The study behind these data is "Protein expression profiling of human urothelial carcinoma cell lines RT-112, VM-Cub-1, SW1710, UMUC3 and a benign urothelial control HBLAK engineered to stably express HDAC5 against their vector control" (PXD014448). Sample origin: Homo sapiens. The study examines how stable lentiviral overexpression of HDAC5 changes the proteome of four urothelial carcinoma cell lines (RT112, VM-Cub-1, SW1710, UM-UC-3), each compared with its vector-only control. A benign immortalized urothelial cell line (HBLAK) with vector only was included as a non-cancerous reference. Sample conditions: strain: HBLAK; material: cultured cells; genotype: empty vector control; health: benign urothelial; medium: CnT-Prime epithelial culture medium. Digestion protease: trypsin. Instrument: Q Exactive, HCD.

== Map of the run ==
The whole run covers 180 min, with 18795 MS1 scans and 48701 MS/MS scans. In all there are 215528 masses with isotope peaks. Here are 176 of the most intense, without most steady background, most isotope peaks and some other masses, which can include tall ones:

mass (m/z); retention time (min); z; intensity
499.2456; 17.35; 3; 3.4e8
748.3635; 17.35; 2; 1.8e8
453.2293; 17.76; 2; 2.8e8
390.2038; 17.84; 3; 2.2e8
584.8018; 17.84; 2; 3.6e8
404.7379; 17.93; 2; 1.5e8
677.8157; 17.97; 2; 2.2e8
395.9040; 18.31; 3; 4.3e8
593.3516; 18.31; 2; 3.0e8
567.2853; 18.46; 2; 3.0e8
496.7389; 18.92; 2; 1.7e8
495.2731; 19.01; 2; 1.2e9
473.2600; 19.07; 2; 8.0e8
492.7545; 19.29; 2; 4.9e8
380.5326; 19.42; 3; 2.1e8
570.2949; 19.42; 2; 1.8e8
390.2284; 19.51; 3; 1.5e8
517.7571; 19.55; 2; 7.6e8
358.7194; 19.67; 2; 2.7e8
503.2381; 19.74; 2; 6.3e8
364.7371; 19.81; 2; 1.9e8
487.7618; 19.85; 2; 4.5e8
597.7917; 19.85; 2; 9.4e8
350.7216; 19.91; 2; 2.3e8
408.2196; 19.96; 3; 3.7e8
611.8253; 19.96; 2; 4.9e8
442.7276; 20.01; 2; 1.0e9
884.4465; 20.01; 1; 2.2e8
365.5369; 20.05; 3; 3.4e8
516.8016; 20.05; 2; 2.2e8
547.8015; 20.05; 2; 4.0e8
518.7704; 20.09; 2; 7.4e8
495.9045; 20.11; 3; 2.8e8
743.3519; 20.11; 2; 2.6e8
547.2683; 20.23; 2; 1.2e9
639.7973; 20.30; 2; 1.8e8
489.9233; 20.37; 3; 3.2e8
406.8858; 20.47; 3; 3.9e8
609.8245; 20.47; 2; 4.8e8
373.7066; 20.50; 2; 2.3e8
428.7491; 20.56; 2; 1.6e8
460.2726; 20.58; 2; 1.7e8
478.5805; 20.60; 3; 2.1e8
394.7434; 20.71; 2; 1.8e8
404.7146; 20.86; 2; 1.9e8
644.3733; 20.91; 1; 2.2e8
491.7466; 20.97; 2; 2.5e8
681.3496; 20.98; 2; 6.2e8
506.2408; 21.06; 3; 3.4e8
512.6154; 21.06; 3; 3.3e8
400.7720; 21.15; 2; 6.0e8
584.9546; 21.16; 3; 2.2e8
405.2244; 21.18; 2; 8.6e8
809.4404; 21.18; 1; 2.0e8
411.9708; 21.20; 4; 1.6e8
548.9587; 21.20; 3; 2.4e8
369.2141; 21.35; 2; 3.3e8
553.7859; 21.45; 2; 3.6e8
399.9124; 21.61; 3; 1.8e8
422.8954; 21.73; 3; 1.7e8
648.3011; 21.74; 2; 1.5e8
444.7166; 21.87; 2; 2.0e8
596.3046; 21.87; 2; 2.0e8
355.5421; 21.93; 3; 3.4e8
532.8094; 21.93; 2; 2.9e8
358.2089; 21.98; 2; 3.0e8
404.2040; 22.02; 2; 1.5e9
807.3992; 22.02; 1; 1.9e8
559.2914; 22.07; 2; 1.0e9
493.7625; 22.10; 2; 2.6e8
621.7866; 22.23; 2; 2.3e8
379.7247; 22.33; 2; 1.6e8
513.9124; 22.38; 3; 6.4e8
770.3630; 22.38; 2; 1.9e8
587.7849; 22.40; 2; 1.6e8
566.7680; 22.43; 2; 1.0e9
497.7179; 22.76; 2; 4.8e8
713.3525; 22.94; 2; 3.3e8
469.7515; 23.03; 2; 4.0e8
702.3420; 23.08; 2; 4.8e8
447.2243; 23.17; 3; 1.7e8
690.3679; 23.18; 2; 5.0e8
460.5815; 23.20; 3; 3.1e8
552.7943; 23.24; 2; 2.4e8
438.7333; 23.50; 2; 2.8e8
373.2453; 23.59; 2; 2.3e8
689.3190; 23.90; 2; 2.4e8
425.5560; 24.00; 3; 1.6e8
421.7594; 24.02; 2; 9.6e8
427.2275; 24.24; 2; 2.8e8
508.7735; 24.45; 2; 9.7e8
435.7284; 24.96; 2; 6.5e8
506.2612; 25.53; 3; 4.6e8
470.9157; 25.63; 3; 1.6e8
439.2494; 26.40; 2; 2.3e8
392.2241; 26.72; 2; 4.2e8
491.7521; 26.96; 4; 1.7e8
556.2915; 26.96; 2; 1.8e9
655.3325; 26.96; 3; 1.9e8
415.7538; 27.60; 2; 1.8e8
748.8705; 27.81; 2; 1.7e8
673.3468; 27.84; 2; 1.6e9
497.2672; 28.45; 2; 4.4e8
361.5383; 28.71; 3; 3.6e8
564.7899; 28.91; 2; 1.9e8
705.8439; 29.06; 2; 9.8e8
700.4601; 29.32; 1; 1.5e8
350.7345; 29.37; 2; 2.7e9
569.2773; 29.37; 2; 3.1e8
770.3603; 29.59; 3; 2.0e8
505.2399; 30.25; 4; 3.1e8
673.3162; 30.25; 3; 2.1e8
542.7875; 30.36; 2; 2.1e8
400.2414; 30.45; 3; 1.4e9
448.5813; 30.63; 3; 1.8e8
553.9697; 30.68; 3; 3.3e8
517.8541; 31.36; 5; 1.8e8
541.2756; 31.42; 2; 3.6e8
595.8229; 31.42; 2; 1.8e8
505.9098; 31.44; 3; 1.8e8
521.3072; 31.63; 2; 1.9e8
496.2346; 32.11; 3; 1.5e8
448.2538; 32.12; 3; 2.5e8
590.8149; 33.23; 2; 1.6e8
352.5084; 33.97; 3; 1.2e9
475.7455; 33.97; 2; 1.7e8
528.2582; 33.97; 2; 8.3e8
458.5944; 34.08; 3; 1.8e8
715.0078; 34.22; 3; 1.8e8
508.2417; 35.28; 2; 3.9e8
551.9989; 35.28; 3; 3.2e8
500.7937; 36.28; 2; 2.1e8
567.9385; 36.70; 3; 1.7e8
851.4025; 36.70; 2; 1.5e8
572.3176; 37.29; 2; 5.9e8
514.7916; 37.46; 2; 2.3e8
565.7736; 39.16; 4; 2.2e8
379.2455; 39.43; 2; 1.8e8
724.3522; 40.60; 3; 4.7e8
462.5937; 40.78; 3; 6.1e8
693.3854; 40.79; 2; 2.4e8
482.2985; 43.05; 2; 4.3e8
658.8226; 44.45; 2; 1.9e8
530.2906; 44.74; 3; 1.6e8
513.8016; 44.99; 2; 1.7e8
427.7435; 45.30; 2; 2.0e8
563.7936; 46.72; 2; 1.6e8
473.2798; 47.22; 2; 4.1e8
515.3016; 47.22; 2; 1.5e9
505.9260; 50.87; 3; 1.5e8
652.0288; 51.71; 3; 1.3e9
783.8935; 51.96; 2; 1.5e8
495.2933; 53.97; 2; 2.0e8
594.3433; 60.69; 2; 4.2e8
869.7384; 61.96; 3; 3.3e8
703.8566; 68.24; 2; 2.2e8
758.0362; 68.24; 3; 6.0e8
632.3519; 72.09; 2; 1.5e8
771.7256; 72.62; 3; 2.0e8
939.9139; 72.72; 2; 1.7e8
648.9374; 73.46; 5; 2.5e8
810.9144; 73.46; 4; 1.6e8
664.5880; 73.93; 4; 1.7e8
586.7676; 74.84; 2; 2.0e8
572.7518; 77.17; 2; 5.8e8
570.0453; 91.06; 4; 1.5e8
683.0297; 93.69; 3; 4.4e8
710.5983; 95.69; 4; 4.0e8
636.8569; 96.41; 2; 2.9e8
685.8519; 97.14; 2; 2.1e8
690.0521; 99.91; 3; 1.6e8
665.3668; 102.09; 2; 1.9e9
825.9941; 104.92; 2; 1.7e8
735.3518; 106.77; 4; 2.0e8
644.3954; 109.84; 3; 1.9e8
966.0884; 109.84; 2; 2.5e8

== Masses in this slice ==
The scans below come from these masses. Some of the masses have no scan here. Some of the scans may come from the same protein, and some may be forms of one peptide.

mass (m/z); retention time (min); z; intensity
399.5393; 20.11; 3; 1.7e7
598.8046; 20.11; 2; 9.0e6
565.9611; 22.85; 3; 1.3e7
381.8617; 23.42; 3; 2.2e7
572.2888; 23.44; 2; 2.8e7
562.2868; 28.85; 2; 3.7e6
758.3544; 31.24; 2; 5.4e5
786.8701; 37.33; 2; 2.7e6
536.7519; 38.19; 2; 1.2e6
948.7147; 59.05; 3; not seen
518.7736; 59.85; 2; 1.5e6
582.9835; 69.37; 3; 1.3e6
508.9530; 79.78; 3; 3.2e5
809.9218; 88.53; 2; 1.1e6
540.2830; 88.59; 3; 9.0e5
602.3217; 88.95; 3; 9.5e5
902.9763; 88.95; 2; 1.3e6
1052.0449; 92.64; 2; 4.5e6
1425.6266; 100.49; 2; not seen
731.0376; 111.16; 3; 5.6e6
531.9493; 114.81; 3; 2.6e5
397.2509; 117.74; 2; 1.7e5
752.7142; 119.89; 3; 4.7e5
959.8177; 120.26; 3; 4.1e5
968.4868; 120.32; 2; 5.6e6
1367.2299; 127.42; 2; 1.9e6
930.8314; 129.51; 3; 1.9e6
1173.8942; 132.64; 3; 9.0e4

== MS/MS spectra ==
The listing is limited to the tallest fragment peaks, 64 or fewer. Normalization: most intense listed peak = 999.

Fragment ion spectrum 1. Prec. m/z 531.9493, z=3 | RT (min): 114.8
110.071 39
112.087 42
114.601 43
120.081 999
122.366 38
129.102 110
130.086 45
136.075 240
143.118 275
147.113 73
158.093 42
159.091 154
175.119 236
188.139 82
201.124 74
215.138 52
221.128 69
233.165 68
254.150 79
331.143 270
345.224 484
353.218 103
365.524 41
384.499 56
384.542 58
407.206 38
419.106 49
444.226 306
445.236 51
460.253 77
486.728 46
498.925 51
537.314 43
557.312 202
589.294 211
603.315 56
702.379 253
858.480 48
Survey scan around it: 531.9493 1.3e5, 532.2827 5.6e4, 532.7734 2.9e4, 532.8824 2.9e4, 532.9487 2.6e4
Shortlist:
* (cam)-LC(cam)LISTFLEDGIR, probability 90%
Annotated peaks: 112.09 (imm(R-NH3)), 120.08 (imm(F)), 143.12 (a1), 158.09 (y1-NH3), 175.12 (y1), 201.12 (int IS), 331.14 (b2), 345.22 (y3), 444.23 (b3), 460.25 (y4), 557.31 (b4), 589.29 (y5), 702.38 (y6)

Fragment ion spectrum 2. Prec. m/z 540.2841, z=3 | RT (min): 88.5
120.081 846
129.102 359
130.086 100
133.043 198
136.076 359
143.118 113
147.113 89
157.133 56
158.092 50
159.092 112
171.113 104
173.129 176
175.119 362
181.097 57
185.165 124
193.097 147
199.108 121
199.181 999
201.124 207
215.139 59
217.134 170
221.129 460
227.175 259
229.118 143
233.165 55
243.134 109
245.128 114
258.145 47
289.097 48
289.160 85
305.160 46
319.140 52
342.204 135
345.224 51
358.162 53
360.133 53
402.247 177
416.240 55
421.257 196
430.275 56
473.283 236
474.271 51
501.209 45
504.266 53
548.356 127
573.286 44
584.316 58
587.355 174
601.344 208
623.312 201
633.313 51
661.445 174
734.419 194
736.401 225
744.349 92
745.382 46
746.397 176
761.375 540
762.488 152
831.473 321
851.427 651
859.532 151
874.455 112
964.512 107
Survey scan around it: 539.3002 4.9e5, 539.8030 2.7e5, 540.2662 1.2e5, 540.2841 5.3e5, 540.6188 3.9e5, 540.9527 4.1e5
Shortlist:
* LLEAGNFIC(cam)QALNR, probability 99%
Annotated peaks: 120.08 (imm(F)), 133.04 (imm(C(cam))), 158.09 (y1-NH3), 175.12 (y1), 199.18 (a2), 227.18 (b2), 289.16 (y2), 319.14 (int GNF), 360.13 (int C(cam)QA), 402.25 (y3), 473.28 (y4), 584.32 (y5-NH3), 601.34 (y5), 744.35 (y6-NH3), 745.38 (b7), 761.38 (y6), 874.46 (y7)
Probably co-isolated: IIDISDVFR, charge 2, m/z 539.30; its peaks: 342.20 (b3), 421.26 (y3), 623.31 (y5), 736.40 (y6), 851.43 (y7), 964.51 (y8)

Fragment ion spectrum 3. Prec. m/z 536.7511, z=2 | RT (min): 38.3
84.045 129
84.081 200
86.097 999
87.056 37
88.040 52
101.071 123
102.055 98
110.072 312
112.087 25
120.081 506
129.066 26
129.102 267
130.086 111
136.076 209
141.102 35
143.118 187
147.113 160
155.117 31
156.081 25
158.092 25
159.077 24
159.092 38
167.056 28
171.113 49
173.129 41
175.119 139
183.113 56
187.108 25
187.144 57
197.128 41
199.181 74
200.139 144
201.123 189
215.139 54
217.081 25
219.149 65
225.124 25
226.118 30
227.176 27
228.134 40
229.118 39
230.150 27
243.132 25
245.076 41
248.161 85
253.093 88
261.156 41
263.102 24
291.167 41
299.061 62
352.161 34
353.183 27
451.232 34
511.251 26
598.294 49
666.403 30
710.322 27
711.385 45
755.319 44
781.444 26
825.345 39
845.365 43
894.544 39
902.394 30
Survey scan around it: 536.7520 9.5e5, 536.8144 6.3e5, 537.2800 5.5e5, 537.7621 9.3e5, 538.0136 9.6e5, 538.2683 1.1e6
Shortlist:
* (cam)-GLFDEYGSK, probability 20%
* GLFDE(cam)YGSK, probability 10%
* GLFD(cam)EYGSK, probability 5%
* something unlisted, probability 65%
Annotated peaks (first sequence): 84.05 (imm(E-H2O)), 84.08 (imm(K-NH3)), 86.10 (imm(L/I)), 87.06 (a1), 88.04 (imm(D)), 102.06 (imm(E)), 120.08 (imm(F)), 129.10 (y1-H2O), 130.09 (y1-NH3), 136.08 (imm(Y)), 147.11 (y1), 200.14 (a2), 217.08 (int DE-CO), 228.13 (b2), 245.08 (int DE), 263.10 (int FD), 291.17 (y3), 845.37 (y7)

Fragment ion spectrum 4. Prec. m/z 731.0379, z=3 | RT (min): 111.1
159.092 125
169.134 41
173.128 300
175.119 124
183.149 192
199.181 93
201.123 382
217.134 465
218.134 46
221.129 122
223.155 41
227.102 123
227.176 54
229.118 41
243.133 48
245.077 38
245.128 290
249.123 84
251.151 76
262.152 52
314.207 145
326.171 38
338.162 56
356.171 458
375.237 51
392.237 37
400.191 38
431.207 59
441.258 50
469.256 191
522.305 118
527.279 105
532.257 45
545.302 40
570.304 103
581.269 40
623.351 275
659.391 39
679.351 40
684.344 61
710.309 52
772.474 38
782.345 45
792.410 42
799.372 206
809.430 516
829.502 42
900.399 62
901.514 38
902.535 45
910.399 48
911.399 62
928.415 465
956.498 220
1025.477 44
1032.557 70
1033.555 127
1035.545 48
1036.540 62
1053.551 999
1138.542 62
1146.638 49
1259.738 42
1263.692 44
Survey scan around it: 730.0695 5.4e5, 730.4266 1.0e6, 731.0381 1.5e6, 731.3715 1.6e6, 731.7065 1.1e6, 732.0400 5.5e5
Shortlist:
* AFHITNDEPIPFWTFLSR, probability 99%
Annotated peaks: 159.09 (imm(W)), 173.13 (int LS-CO), 175.12 (y1), 201.12 (int LS), 217.13 (int PF-CO), 221.13 (int TF-CO), 223.16 (int HI-CO), 227.10 (int EP), 245.08 (int DE), 245.13 (int PF), 249.12 (int TF), 251.15 (int HI), 262.15 (y2), 338.16 (b3-H2O), 356.17 (b3), 375.24 (y3), 400.19 (b7(2+)), 431.21 (int PFW), 441.26 (a4), 469.26 (b4), 522.31 (y4), 527.28 (y8(2+)), 532.26 (int PFWT), 570.30 (b5), 623.35 (y5), 684.34 (b6), 782.35 (b7-NH3), 792.41 (y6-NH3), 799.37 (b7), 809.43 (y6), 910.40 (b8-H2O), 928.42 (b8), 956.50 (y7), 1025.48 (b9), 1035.55 (y8-H2O), 1053.55 (y8), 1138.54 (b10), 1263.69 (y10)

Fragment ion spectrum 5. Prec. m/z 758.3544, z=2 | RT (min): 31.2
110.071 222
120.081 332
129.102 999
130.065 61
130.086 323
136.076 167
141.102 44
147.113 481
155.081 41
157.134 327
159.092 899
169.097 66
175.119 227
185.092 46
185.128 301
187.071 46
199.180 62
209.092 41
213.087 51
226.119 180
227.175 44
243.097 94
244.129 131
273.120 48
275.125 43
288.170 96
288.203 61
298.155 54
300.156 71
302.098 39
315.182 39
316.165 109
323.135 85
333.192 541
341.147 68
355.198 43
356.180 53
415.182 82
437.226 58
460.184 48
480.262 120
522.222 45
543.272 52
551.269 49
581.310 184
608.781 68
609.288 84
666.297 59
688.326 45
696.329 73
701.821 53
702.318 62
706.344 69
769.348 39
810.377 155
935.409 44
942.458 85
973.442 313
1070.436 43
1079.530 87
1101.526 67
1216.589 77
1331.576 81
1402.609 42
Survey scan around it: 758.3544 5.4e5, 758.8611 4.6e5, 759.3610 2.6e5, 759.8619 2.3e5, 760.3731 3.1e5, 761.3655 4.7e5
Shortlist:
* IADDKYNDTFWK, probability 90%
Annotated peaks: 120.08 (imm(F)), 129.10 (y1-H2O), 130.09 (y1-NH3), 136.08 (imm(Y)), 147.11 (y1), 157.13 (a2), 159.09 (imm(W)), 185.13 (b2), 187.07 (int AD), 244.13 (int DK), 300.16 (b3), 302.10 (int ADD), 315.18 (y2-H2O), 316.17 (y2-NH3), 333.19 (y2), 415.18 (b4), 480.26 (y3), 522.22 (int DDKY), 543.27 (b5), 551.27 (y8(2+)), 581.31 (y4), 608.78 (y9(2+)), 609.29 (y9(2+) iso1), 666.30 (y10(2+)), 688.33 (b6-H2O), 696.33 (y5), 701.82 (y11(2+)), 702.32 (y11(2+) iso1), 706.34 (b6), 810.38 (y6), 935.41 (b8), 973.44 (y7), 1101.53 (y8), 1331.58 (y10), 1402.61 (y11)

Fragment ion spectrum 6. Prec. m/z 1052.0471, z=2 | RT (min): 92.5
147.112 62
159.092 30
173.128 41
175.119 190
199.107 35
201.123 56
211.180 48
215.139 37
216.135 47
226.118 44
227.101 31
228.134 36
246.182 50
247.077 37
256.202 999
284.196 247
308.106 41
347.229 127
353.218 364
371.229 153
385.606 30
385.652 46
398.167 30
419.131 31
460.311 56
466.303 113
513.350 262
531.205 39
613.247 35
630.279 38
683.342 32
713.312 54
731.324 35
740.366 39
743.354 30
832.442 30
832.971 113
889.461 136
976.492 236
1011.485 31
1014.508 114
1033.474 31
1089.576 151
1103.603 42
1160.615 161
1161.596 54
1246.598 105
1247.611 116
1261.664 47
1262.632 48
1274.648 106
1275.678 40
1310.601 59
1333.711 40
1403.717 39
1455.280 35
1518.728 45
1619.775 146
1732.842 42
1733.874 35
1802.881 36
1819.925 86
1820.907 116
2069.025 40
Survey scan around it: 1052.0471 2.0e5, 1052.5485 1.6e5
Shortlist:
* (cam)-LISLTDENALSGNEELTVK, probability 70%
* something unlisted, probability 30%
Annotated peaks: 147.11 (y1), 173.13 (int IS-CO), 201.12 (int IS), 215.14 (int LT), 246.18 (y2), 256.20 (a2), 284.20 (b2), 347.23 (y3), 353.22 (b3-H2O), 371.23 (b3), 460.31 (y4), 466.30 (b4-H2O), 832.44 (y7), 889.46 (y8), 976.49 (y9), 1014.51 (b9), 1089.58 (y10), 1160.62 (y11), 1274.65 (y12), 1518.73 (y14), 1619.78 (y15), 1732.84 (y16), 1802.88 (y17-NH3)

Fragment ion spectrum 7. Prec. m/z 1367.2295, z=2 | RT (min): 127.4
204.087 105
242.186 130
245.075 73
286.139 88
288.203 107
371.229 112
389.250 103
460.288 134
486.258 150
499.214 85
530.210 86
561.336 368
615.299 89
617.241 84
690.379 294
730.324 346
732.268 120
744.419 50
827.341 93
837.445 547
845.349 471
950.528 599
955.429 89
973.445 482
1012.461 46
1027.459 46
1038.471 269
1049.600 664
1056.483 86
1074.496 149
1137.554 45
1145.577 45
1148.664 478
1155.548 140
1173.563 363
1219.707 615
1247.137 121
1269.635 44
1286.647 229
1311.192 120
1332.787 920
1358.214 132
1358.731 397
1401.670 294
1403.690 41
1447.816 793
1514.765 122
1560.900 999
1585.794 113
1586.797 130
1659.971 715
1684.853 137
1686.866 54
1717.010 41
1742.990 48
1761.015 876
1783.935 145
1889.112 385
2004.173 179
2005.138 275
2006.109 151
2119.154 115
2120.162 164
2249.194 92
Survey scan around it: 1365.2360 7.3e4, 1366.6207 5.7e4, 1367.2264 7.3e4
Shortlist:
* IKEDEDDKTVLDLAVVLFETATLR, probability 99%
Annotated peaks: 242.19 (b2), 245.08 (int ED), 288.20 (y2), 371.23 (b3), 389.25 (y3), 460.29 (y4), 486.26 (b4), 561.34 (y5), 615.30 (b5), 690.38 (y6), 730.32 (b6), 827.34 (b7-H2O), 837.45 (y7), 845.35 (b7), 950.53 (y8), 955.43 (b8-H2O), 973.45 (b8), 1049.60 (y9), 1056.48 (b9-H2O), 1074.50 (b9), 1148.66 (y10), 1155.55 (b10-H2O), 1173.56 (b10), 1219.71 (y11), 1286.65 (b11), 1332.79 (y12), 1358.21 (parent-H2O(2+)), 1358.73 (parent-NH3(2+)), 1401.67 (b12), 1447.82 (y13), 1514.77 (b13), 1560.90 (y14), 1585.79 (b14), 1586.80 (b14 iso1), 1659.97 (y15), 1684.85 (b15), 1742.99 (y16-H2O), 1761.02 (y16), 1783.94 (b16), 1889.11 (y17), 2119.15 (y19), 2120.16 (y19 iso1)

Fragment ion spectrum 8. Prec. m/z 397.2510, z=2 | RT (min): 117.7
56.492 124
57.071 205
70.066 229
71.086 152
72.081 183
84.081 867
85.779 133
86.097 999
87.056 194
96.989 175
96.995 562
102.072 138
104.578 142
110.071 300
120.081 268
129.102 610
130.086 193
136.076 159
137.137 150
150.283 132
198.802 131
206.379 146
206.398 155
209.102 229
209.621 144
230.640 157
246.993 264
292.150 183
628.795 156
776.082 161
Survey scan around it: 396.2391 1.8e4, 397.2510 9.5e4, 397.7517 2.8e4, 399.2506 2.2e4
Shortlist:
* KVKAYGK, probability 60%
* something unlisted, probability 40%
Annotated peaks: 72.08 (imm(V)), 84.08 (imm(K-NH3)), 129.10 (y1-H2O), 130.09 (y1-NH3), 136.08 (imm(Y))

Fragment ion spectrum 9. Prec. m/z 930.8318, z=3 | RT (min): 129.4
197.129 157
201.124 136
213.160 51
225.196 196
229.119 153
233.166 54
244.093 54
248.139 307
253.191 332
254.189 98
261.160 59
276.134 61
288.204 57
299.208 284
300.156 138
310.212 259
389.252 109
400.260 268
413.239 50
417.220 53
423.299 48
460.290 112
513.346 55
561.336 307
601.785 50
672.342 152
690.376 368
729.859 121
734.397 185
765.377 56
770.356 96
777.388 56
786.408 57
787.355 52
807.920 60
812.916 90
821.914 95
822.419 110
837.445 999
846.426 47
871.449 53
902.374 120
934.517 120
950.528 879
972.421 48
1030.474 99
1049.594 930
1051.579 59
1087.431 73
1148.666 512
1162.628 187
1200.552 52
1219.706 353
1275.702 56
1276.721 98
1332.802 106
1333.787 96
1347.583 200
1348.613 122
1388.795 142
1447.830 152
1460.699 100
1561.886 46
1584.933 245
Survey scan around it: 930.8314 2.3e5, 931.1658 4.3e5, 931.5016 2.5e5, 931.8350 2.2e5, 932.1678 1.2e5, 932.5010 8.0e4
Relative to scan 7, this peptide measures about 57.03 Da heavier. Shared peaks include scan 7's y6, y7, y8, y9, y10, y11, y12 and y13. Moved by the same mass: that scan's b2 to 299.21, b6 to 787.36, b7 to 902.37, b8 to 1030.47.
Shortlist:
* (cam)-IKEDEDDKTVLDLAVVLFETATLR, probability 60%
* IK(cam)EDEDDKTVLDLAVVLFETATLR, probability 15%
* something unlisted, probability 25%
Annotated peaks (first sequence): 201.12 (int TV), 213.16 (int VL), 229.12 (int LD), 233.17 (int LF-CO), 261.16 (int LF), 288.20 (y2), 299.21 (b2), 300.16 (int DLA), 389.25 (y3), 400.26 (a3), 413.24 (int LDLA), 460.29 (y4), 561.34 (y5), 672.34 (b11(2+)), 690.38 (y6), 729.86 (b12(2+)), 777.39 (b13-H2O(2+)), 786.41 (b13(2+)), 787.36 (b6), 812.92 (b14-H2O(2+)), 821.91 (b14(2+)), 822.42 (b14(2+) iso1), 837.45 (y7), 871.45 (b15(2+)), 902.37 (b7), 950.53 (y8), 1030.47 (b8), 1049.59 (y9), 1051.58 (y19-NH3(2+)), 1148.67 (y10), 1219.71 (y11), 1332.80 (y12), 1447.83 (y13)

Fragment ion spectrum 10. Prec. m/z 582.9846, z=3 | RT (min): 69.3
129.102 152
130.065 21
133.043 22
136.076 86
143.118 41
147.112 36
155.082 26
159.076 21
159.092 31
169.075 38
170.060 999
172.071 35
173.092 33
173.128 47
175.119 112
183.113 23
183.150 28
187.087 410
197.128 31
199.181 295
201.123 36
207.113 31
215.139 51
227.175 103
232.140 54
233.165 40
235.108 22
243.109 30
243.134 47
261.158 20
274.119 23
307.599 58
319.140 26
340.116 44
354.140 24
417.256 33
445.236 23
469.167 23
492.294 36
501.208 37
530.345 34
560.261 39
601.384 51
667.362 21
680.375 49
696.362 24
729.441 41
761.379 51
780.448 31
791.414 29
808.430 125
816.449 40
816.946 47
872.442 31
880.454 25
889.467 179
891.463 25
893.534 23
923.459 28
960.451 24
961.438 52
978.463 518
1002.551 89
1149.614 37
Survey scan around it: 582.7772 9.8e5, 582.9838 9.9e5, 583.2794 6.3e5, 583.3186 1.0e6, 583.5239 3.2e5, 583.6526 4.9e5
Relative to scan 2, this peptide measures about 128.10 Da heavier. Shared peaks include that scan's b2. Shifted by that mass: that scan's y2 to 417.26 (y3 here), y3 to 530.35 (y4 here), y4 to 601.38 (y5 here), y5 to 729.44 (y6 here), y6 to 889.47 (y7 here).
Shortlist:
* LLEAGNFIC(cam)QALNRK, probability 99%
Annotated peaks: 129.10 (y1-H2O), 133.04 (imm(C(cam))), 147.11 (y1), 199.18 (a2), 227.18 (b2), 243.11 (int AGN), 319.14 (int GNF), 417.26 (y3), 445.24 (y7(2+)), 530.35 (y4), 601.38 (y5), 696.36 (y12(2+)), 729.44 (y6), 808.43 (y14-H2O(2+)), 872.44 (y7-NH3), 889.47 (y7), 1002.55 (y8), 1149.61 (y9)

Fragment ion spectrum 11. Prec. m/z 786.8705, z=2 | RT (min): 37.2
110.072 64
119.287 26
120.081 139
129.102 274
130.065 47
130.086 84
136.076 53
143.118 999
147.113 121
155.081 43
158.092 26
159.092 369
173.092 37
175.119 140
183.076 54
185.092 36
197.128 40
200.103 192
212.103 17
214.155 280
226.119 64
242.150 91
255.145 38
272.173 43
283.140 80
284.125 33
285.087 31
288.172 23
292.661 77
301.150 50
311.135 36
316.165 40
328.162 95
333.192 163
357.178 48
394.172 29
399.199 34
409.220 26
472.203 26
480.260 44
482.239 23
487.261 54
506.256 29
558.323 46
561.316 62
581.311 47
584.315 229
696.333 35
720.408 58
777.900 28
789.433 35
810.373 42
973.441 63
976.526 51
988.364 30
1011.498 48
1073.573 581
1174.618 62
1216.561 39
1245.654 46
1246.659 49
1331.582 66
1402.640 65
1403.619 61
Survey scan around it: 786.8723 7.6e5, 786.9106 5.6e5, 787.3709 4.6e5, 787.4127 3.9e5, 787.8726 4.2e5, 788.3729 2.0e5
Relative to scan 5, this peptide measures about 57.03 Da heavier. Shared peaks include that scan's y1, y2, y3, y4, y5, y6, y7 and y10. Moved by the same mass: scan 5's b4 to 472.20.
Shortlist:
* (cam)-IADDKYNDTFWK, probability 75%
* something unlisted, probability 25%
Annotated peaks: 120.08 (imm(F)), 129.10 (y1-H2O), 130.09 (y1-NH3), 136.08 (imm(Y)), 143.12 (a1), 147.11 (y1), 159.09 (imm(W)), 214.16 (a2), 242.15 (b2), 316.17 (y2-NH3), 333.19 (y2), 357.18 (b3), 472.20 (b4), 480.26 (y3), 581.31 (y4), 696.33 (y5), 810.37 (y6), 973.44 (y7), 1216.56 (y9), 1331.58 (y10)

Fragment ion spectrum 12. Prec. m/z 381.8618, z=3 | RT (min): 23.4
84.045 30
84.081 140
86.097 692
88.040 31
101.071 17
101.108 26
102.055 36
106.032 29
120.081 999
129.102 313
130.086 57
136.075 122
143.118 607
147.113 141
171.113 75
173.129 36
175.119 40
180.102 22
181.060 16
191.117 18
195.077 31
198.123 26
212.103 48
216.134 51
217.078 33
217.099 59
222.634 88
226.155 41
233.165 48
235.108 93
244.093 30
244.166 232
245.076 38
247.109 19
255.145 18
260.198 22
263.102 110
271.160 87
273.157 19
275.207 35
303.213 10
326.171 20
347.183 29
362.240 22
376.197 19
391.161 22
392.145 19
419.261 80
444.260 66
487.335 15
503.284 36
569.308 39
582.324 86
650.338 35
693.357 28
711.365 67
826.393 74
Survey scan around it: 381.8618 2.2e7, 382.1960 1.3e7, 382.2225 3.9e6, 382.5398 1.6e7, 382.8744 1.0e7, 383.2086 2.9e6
Shortlist:
* GLFDEYGSKK, probability 99%
Annotated peaks: 84.05 (imm(E-H2O)), 84.08 (imm(K-NH3)), 86.10 (imm(L/I)), 88.04 (imm(D)), 101.11 (imm(K)), 102.06 (imm(E)), 120.08 (imm(F)), 129.10 (y1-H2O), 130.09 (y1-NH3), 136.08 (imm(Y)), 143.12 (a2), 147.11 (y1), 171.11 (b2), 198.12 (int SK-H2O), 216.13 (int SK), 235.11 (int FD-CO), 245.08 (int DE), 255.15 (int GSK-H2O), 263.10 (int FD), 273.16 (int GSK), 275.21 (y2), 347.18 (y6-H2O(2+)), 362.24 (y3), 392.15 (int FDE), 419.26 (y4), 582.32 (y5), 693.36 (y6-H2O), 711.37 (y6), 826.39 (y7)

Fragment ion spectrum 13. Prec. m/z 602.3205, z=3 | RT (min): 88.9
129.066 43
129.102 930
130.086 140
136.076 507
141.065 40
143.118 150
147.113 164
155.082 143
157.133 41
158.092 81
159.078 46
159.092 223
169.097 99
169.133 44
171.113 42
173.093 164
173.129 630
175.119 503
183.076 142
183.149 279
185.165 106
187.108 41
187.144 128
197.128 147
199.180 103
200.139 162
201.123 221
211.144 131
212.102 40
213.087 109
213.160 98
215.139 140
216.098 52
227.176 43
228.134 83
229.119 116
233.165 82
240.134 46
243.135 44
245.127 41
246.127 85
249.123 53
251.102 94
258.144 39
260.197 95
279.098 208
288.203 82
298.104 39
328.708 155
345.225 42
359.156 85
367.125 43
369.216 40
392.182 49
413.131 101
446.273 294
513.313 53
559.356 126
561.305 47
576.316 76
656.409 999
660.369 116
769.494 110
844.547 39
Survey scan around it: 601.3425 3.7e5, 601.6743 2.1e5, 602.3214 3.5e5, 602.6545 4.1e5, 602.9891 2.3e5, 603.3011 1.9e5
Shortlist:
* YDLASGATEQLPLTGLR, probability 99%
Annotated peaks: 136.08 (imm(Y)), 158.09 (y1-NH3), 175.12 (y1), 216.10 (int ASG), 251.10 (a2), 279.10 (b2), 288.20 (y2), 328.71 (y6(2+)), 345.23 (y3), 359.16 (int TEQ), 369.22 (int PLTG), 392.18 (b3), 446.27 (y4), 559.36 (y5), 656.41 (y6), 769.49 (y7)

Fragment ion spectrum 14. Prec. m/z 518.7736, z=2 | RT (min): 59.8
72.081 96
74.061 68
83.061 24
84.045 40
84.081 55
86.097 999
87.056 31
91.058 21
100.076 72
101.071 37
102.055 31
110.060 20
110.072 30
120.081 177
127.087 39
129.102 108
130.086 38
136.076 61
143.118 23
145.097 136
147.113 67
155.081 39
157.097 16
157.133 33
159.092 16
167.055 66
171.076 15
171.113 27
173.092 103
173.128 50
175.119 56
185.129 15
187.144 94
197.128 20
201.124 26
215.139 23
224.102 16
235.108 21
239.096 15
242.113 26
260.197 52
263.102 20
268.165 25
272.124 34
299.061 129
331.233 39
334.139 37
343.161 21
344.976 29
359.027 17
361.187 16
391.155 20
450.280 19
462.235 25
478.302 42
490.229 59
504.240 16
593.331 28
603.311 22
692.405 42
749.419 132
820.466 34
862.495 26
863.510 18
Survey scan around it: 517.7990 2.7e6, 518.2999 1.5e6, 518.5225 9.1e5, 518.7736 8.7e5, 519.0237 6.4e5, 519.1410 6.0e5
Shortlist: unidentified

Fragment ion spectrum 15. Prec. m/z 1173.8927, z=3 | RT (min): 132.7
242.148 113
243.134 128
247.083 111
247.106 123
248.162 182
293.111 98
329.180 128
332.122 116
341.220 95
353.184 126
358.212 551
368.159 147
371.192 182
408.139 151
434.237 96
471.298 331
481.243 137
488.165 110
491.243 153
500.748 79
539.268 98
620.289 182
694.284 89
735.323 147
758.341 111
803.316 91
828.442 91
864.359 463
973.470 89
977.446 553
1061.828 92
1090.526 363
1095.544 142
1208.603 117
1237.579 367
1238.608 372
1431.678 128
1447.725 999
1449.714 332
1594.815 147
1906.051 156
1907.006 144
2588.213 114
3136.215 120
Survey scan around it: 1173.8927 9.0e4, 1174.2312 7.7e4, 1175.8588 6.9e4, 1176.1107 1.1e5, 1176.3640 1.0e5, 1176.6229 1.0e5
Shortlist:
* EIQWNSLGN(deam)GLAYEDFSFPIFLLEDENETK, probability 45%
* EIQWNSLGNGLAYEDFSFPIFLLEDENETK with an M+1 precursor, probability 40%
Annotated peaks (first sequence): 242.15 (int IQ), 243.13 (b2), 248.16 (y2), 293.11 (int YE), 353.18 (b3-H2O), 358.21 (int FPI), 368.16 (y6(2+)), 371.19 (b3), 408.14 (int YED), 471.30 (int PIFL), 488.17 (int EDEN), 491.24 (y4), 539.27 (b4-H2O), 620.29 (y5), 735.32 (y6), 758.34 (b6), 864.36 (y7), 977.45 (y8), 1090.53 (y9), 1237.58 (y10), 1447.73 (y12), 1594.82 (y13)

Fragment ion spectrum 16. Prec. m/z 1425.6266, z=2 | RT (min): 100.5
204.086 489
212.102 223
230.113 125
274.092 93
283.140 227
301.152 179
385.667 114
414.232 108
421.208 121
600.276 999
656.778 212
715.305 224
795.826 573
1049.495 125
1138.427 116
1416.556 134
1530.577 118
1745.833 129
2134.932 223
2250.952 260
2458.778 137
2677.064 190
Shortlist:
* AASAIYSGYIFDYDYYRDDFYDR with an M+1 precursor, probability 90%
Annotated peaks: 212.10 (b3-H2O), 230.11 (b3), 283.14 (b4-H2O), 301.15 (b4), 414.23 (b5), 421.21 (int IYSG), 600.28 (y4), 715.31 (y5), 795.83 (y11(2+)), 2134.93 (b18)

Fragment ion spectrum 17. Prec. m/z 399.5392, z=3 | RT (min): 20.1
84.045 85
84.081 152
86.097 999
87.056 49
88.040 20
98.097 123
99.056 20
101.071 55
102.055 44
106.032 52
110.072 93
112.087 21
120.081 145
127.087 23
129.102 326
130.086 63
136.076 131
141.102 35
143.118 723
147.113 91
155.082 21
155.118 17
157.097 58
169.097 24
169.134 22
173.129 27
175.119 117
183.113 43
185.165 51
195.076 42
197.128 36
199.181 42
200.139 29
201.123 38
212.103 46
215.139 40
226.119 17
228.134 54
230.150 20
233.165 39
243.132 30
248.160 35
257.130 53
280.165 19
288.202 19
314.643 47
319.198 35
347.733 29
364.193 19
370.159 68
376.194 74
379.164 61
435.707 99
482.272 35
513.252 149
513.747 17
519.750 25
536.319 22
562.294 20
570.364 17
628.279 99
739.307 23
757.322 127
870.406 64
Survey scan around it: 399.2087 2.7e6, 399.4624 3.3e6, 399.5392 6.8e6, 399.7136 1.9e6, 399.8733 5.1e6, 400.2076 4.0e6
Shortlist:
* (cam)-LGVIEDHSNR, probability 85%
* something unlisted, probability 15%
Annotated peaks: 84.05 (imm(E-H2O)), 86.10 (imm(L/I)), 87.06 (imm(N)), 88.04 (imm(D)), 102.06 (imm(E)), 110.07 (imm(H)), 112.09 (imm(R-NH3)), 129.10 (int GV-CO), 143.12 (a1), 157.10 (int GV), 175.12 (y1), 200.14 (a2), 215.14 (int IE-CO), 228.13 (b2), 243.13 (int IE), 257.13 (y4(2+)), 314.64 (y5(2+)), 370.16 (y6-H2O(2+)), 376.19 (y3), 379.16 (y6(2+)), 435.71 (y7(2+)), 513.25 (y4), 513.75 (y9(2+)), 628.28 (y5), 739.31 (y6-H2O), 757.32 (y6), 870.41 (y7)

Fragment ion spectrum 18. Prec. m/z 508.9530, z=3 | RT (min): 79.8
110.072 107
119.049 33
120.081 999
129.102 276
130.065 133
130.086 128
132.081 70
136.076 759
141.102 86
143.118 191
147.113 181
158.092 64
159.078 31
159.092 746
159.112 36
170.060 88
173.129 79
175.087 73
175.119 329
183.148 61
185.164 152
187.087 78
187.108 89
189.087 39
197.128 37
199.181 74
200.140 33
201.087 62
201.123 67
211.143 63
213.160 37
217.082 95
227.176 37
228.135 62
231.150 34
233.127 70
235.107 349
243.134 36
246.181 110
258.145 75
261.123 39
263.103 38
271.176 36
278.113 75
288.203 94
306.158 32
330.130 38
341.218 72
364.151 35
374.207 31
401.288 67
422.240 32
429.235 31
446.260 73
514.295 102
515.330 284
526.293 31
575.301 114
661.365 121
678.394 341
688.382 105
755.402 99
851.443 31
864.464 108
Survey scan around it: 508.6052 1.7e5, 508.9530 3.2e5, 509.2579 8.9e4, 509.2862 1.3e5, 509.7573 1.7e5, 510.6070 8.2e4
Shortlist: unidentified

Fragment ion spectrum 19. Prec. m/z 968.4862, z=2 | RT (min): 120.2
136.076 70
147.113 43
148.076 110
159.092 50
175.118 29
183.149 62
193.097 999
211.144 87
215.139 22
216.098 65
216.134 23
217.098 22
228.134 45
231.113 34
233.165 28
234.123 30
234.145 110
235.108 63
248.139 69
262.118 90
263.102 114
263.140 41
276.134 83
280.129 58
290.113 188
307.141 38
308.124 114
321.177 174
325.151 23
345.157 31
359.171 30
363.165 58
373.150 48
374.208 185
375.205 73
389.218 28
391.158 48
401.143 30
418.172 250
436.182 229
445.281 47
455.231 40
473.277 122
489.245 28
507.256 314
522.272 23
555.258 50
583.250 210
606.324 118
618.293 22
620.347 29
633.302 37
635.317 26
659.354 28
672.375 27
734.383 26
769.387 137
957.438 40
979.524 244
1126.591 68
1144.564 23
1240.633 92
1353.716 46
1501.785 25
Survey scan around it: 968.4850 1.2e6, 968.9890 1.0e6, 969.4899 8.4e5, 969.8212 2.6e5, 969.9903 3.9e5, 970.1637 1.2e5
Shortlist:
* (cam)-YSQFINFPIYVWSSK, probability 75%
* something unlisted, probability 25%
Annotated peaks: 136.08 (imm(Y)), 147.11 (y1), 159.09 (imm(W)), 183.15 (int PI-CO), 193.10 (a1), 211.14 (int PI), 216.10 (int SQ), 216.13 (y2-H2O), 228.13 (int IN), 234.12 (int NF-CO), 234.15 (y2), 248.14 (int QF-CO), 262.12 (int NF), 263.14 (int YV), 276.13 (int QF), 280.13 (a2), 290.11 (b2-H2O), 308.12 (b2), 321.18 (y3), 345.16 (int SQF-H2O), 359.17 (int NFP), 363.17 (int SQF), 374.21 (int PIY), 375.21 (int FIN), 389.22 (int QFI), 418.17 (b3-H2O), 436.18 (b3), 473.28 (int PIYV), 489.25 (y4-H2O), 507.26 (y4), 522.27 (int FINF), 555.26 (a4), 583.25 (b4), 606.32 (y5), 659.35 (int PIYVW), 769.39 (y6), 957.44 (b7), 979.52 (y8), 1126.59 (y9), 1240.63 (y10), 1353.72 (y11)

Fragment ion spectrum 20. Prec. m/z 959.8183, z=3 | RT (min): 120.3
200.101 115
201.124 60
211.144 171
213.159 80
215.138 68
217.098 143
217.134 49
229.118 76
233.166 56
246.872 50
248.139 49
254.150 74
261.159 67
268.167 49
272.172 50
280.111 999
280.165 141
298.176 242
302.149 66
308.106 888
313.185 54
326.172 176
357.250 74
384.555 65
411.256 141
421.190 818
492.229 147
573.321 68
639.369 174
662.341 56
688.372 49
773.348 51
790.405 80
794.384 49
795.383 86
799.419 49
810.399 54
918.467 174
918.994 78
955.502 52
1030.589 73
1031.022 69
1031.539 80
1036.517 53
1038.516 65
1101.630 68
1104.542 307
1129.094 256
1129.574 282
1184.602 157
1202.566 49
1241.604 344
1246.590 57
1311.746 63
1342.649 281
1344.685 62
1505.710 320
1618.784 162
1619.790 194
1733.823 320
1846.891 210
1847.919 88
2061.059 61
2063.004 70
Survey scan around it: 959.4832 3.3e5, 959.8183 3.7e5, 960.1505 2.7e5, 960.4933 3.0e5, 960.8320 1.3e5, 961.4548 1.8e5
Shortlist:
* C(cam)FLAQPVTLLDIYTHWQQTSELGR with an M+1 precursor, probability 85%
* something unlisted, probability 15%
Annotated peaks: 200.10 (int AQ), 201.12 (int VT), 215.14 (int TL), 229.12 (int LD), 233.17 (int FL-CO), 261.16 (int FL), 280.11 (a2), 280.17 (int PVT-H2O), 298.18 (int PVT), 308.11 (b2), 313.19 (int LAQ), 421.19 (b3), 492.23 (b4), 639.37 (int PVTLLD), 662.34 (y6), 790.41 (y7), 918.47 (y8), 1031.02 (y17(2+)), 1104.54 (y9), 1129.09 (y19(2+)), 1184.60 (y20-NH3(2+)), 1241.60 (y10), 1342.65 (y11), 1505.71 (y12), 1618.78 (y13), 1619.79 (y13 iso1), 1733.82 (y14), 1846.89 (y15), 2061.06 (y17)

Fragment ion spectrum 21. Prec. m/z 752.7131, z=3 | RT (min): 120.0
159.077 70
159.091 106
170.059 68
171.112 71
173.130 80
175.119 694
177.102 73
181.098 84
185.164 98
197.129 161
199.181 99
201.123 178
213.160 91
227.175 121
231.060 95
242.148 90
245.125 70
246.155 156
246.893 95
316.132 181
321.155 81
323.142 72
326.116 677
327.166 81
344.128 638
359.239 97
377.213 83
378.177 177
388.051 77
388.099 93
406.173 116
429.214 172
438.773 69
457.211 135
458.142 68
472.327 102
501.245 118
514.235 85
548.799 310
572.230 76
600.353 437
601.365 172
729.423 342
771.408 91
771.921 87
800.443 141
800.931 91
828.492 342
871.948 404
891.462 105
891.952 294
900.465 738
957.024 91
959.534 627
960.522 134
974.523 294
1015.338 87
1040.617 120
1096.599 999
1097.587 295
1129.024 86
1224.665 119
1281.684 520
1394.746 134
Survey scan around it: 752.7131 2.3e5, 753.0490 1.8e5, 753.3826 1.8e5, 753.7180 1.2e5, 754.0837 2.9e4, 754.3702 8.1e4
Shortlist:
* C(pyrocam)TVIGGSGFLGQHMVEQLLAR, probability 70%
* something unlisted, probability 30%
Annotated peaks: 171.11 (int IG), 173.13 (int TV-CO), 175.12 (y1), 185.16 (int VI-CO), 199.18 (int LL-CO), 201.12 (int TV), 213.16 (int VI), 227.18 (int LL), 242.15 (int QL), 246.16 (y2), 316.13 (a3), 326.12 (b3-H2O), 344.13 (b3), 359.24 (y3), 429.21 (a4), 457.21 (b4), 472.33 (y4), 514.24 (b5), 548.80 (y9(2+)), 729.42 (y6), 771.41 (y13(2+)), 828.49 (y7), 871.95 (y16(2+)), 891.46 (y17-H2O(2+)), 891.95 (y17-NH3(2+)), 900.47 (y17(2+)), 957.02 (y18(2+)), 959.53 (y8), 1096.60 (y9), 1224.67 (y10), 1281.68 (y11), 1394.75 (y12)

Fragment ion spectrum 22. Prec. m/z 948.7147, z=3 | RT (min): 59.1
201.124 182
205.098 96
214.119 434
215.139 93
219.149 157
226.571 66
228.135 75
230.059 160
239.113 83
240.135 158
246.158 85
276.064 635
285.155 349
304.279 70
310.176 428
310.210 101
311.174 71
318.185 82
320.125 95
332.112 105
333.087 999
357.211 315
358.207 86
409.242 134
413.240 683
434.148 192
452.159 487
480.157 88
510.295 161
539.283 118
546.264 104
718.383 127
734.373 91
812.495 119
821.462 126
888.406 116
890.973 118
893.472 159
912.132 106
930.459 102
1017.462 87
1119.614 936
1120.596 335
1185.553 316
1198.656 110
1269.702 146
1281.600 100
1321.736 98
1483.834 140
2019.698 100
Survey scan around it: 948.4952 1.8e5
Shortlist:
* C(cam)DGFLDC(cam)SDESDEKAC(cam)SDELTVYK with an M+1 precursor, probability 90%
Annotated peaks: 276.06 (b2), 310.18 (y2), 320.13 (int DGF), 332.11 (int SDE), 333.09 (b3), 409.24 (y3), 452.16 (a4), 480.16 (b4), 510.30 (y4), 1185.55 (y10)

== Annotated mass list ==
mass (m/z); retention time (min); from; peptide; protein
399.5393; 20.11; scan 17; (cam)-LGVIEDHSNR; HSP90B1 (or a close relative)
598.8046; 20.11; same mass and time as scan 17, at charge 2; (cam)-LGVIEDHSNR; HSP90B1 (or a close relative)
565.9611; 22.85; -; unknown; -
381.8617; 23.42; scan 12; GLFDEYGSKK; HSP90B1 (or a close relative)
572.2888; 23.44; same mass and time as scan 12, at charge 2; GLFDEYGSKK; HSP90B1 (or a close relative)
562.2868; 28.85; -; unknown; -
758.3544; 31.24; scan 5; IADDKYNDTFWK; HSP90B1
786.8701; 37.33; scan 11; (cam)-IADDKYNDTFWK (uncertain); HSP90B1, if the peptide is right
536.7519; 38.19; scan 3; (cam)-GLFDEYGSK (only a guess); HSP90B1 (or a close relative), if the peptide is right
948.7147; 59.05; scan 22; C(cam)DGFLDC(cam)SDESDEKAC(cam)SDELTVYK with an M+1 precursor; SORL1
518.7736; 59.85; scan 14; unknown; -
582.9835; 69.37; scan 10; LLEAGNFIC(cam)QALNRK; HMGCL
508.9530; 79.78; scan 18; unknown; -
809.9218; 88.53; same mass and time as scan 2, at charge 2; LLEAGNFIC(cam)QALNR; HMGCL
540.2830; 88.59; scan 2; LLEAGNFIC(cam)QALNR; HMGCL
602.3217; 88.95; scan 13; YDLASGATEQLPLTGLR; SORL1
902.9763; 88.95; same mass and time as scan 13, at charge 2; YDLASGATEQLPLTGLR; SORL1
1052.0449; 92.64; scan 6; (cam)-LISLTDENALSGNEELTVK (uncertain); HSP90B1, if the peptide is right
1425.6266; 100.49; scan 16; AASAIYSGYIFDYDYYRDDFYDR with an M+1 precursor; RALY
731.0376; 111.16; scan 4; AFHITNDEPIPFWTFLSR; NSDHL
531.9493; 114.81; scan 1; (cam)-LC(cam)LISTFLEDGIR; SURF4
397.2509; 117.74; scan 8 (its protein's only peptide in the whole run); KVKAYGK (uncertain); USP45, if the peptide is right (rests on one peptide)
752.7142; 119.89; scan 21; C(pyrocam)TVIGGSGFLGQHMVEQLLAR (uncertain); NSDHL, if the peptide is right
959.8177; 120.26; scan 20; C(cam)FLAQPVTLLDIYTHWQQTSELGR with an M+1 precursor; TCOF1
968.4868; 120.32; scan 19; (cam)-YSQFINFPIYVWSSK (uncertain); HSP90B1, if the peptide is right
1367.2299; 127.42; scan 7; IKEDEDDKTVLDLAVVLFETATLR; HSP90B1
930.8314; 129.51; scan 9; (cam)-IKEDEDDKTVLDLAVVLFETATLR (uncertain); HSP90B1, if the peptide is right
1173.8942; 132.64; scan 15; EIQWNSLGN(deam)GLAYEDFSFPIFLLEDENETK (uncertain); NCSTN

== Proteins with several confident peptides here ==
- Scans 2 and 10: 2 peptides of Hydroxymethylglutaryl-CoA lyase, mitochondrial (HMGCL, P35914). These scans cover residues 299-313 of its 325 residues.
- Scans 5, 7, 12 and 17: 4 peptides of Endoplasmin (HSP90B1, P14625). These scans cover residues 396-405, 475-486, 494-503 and 701-724 of its 803 residues. 2 of the peptides could also come from a close relative. Scans 3, 6, 9, 11 and 19 may belong here too.
- Scans 13 and 22: 2 peptides of Sortilin-related receptor (SORL1, Q92673). These scans cover residues 772-788 and 1534-1557 of its 2214 residues.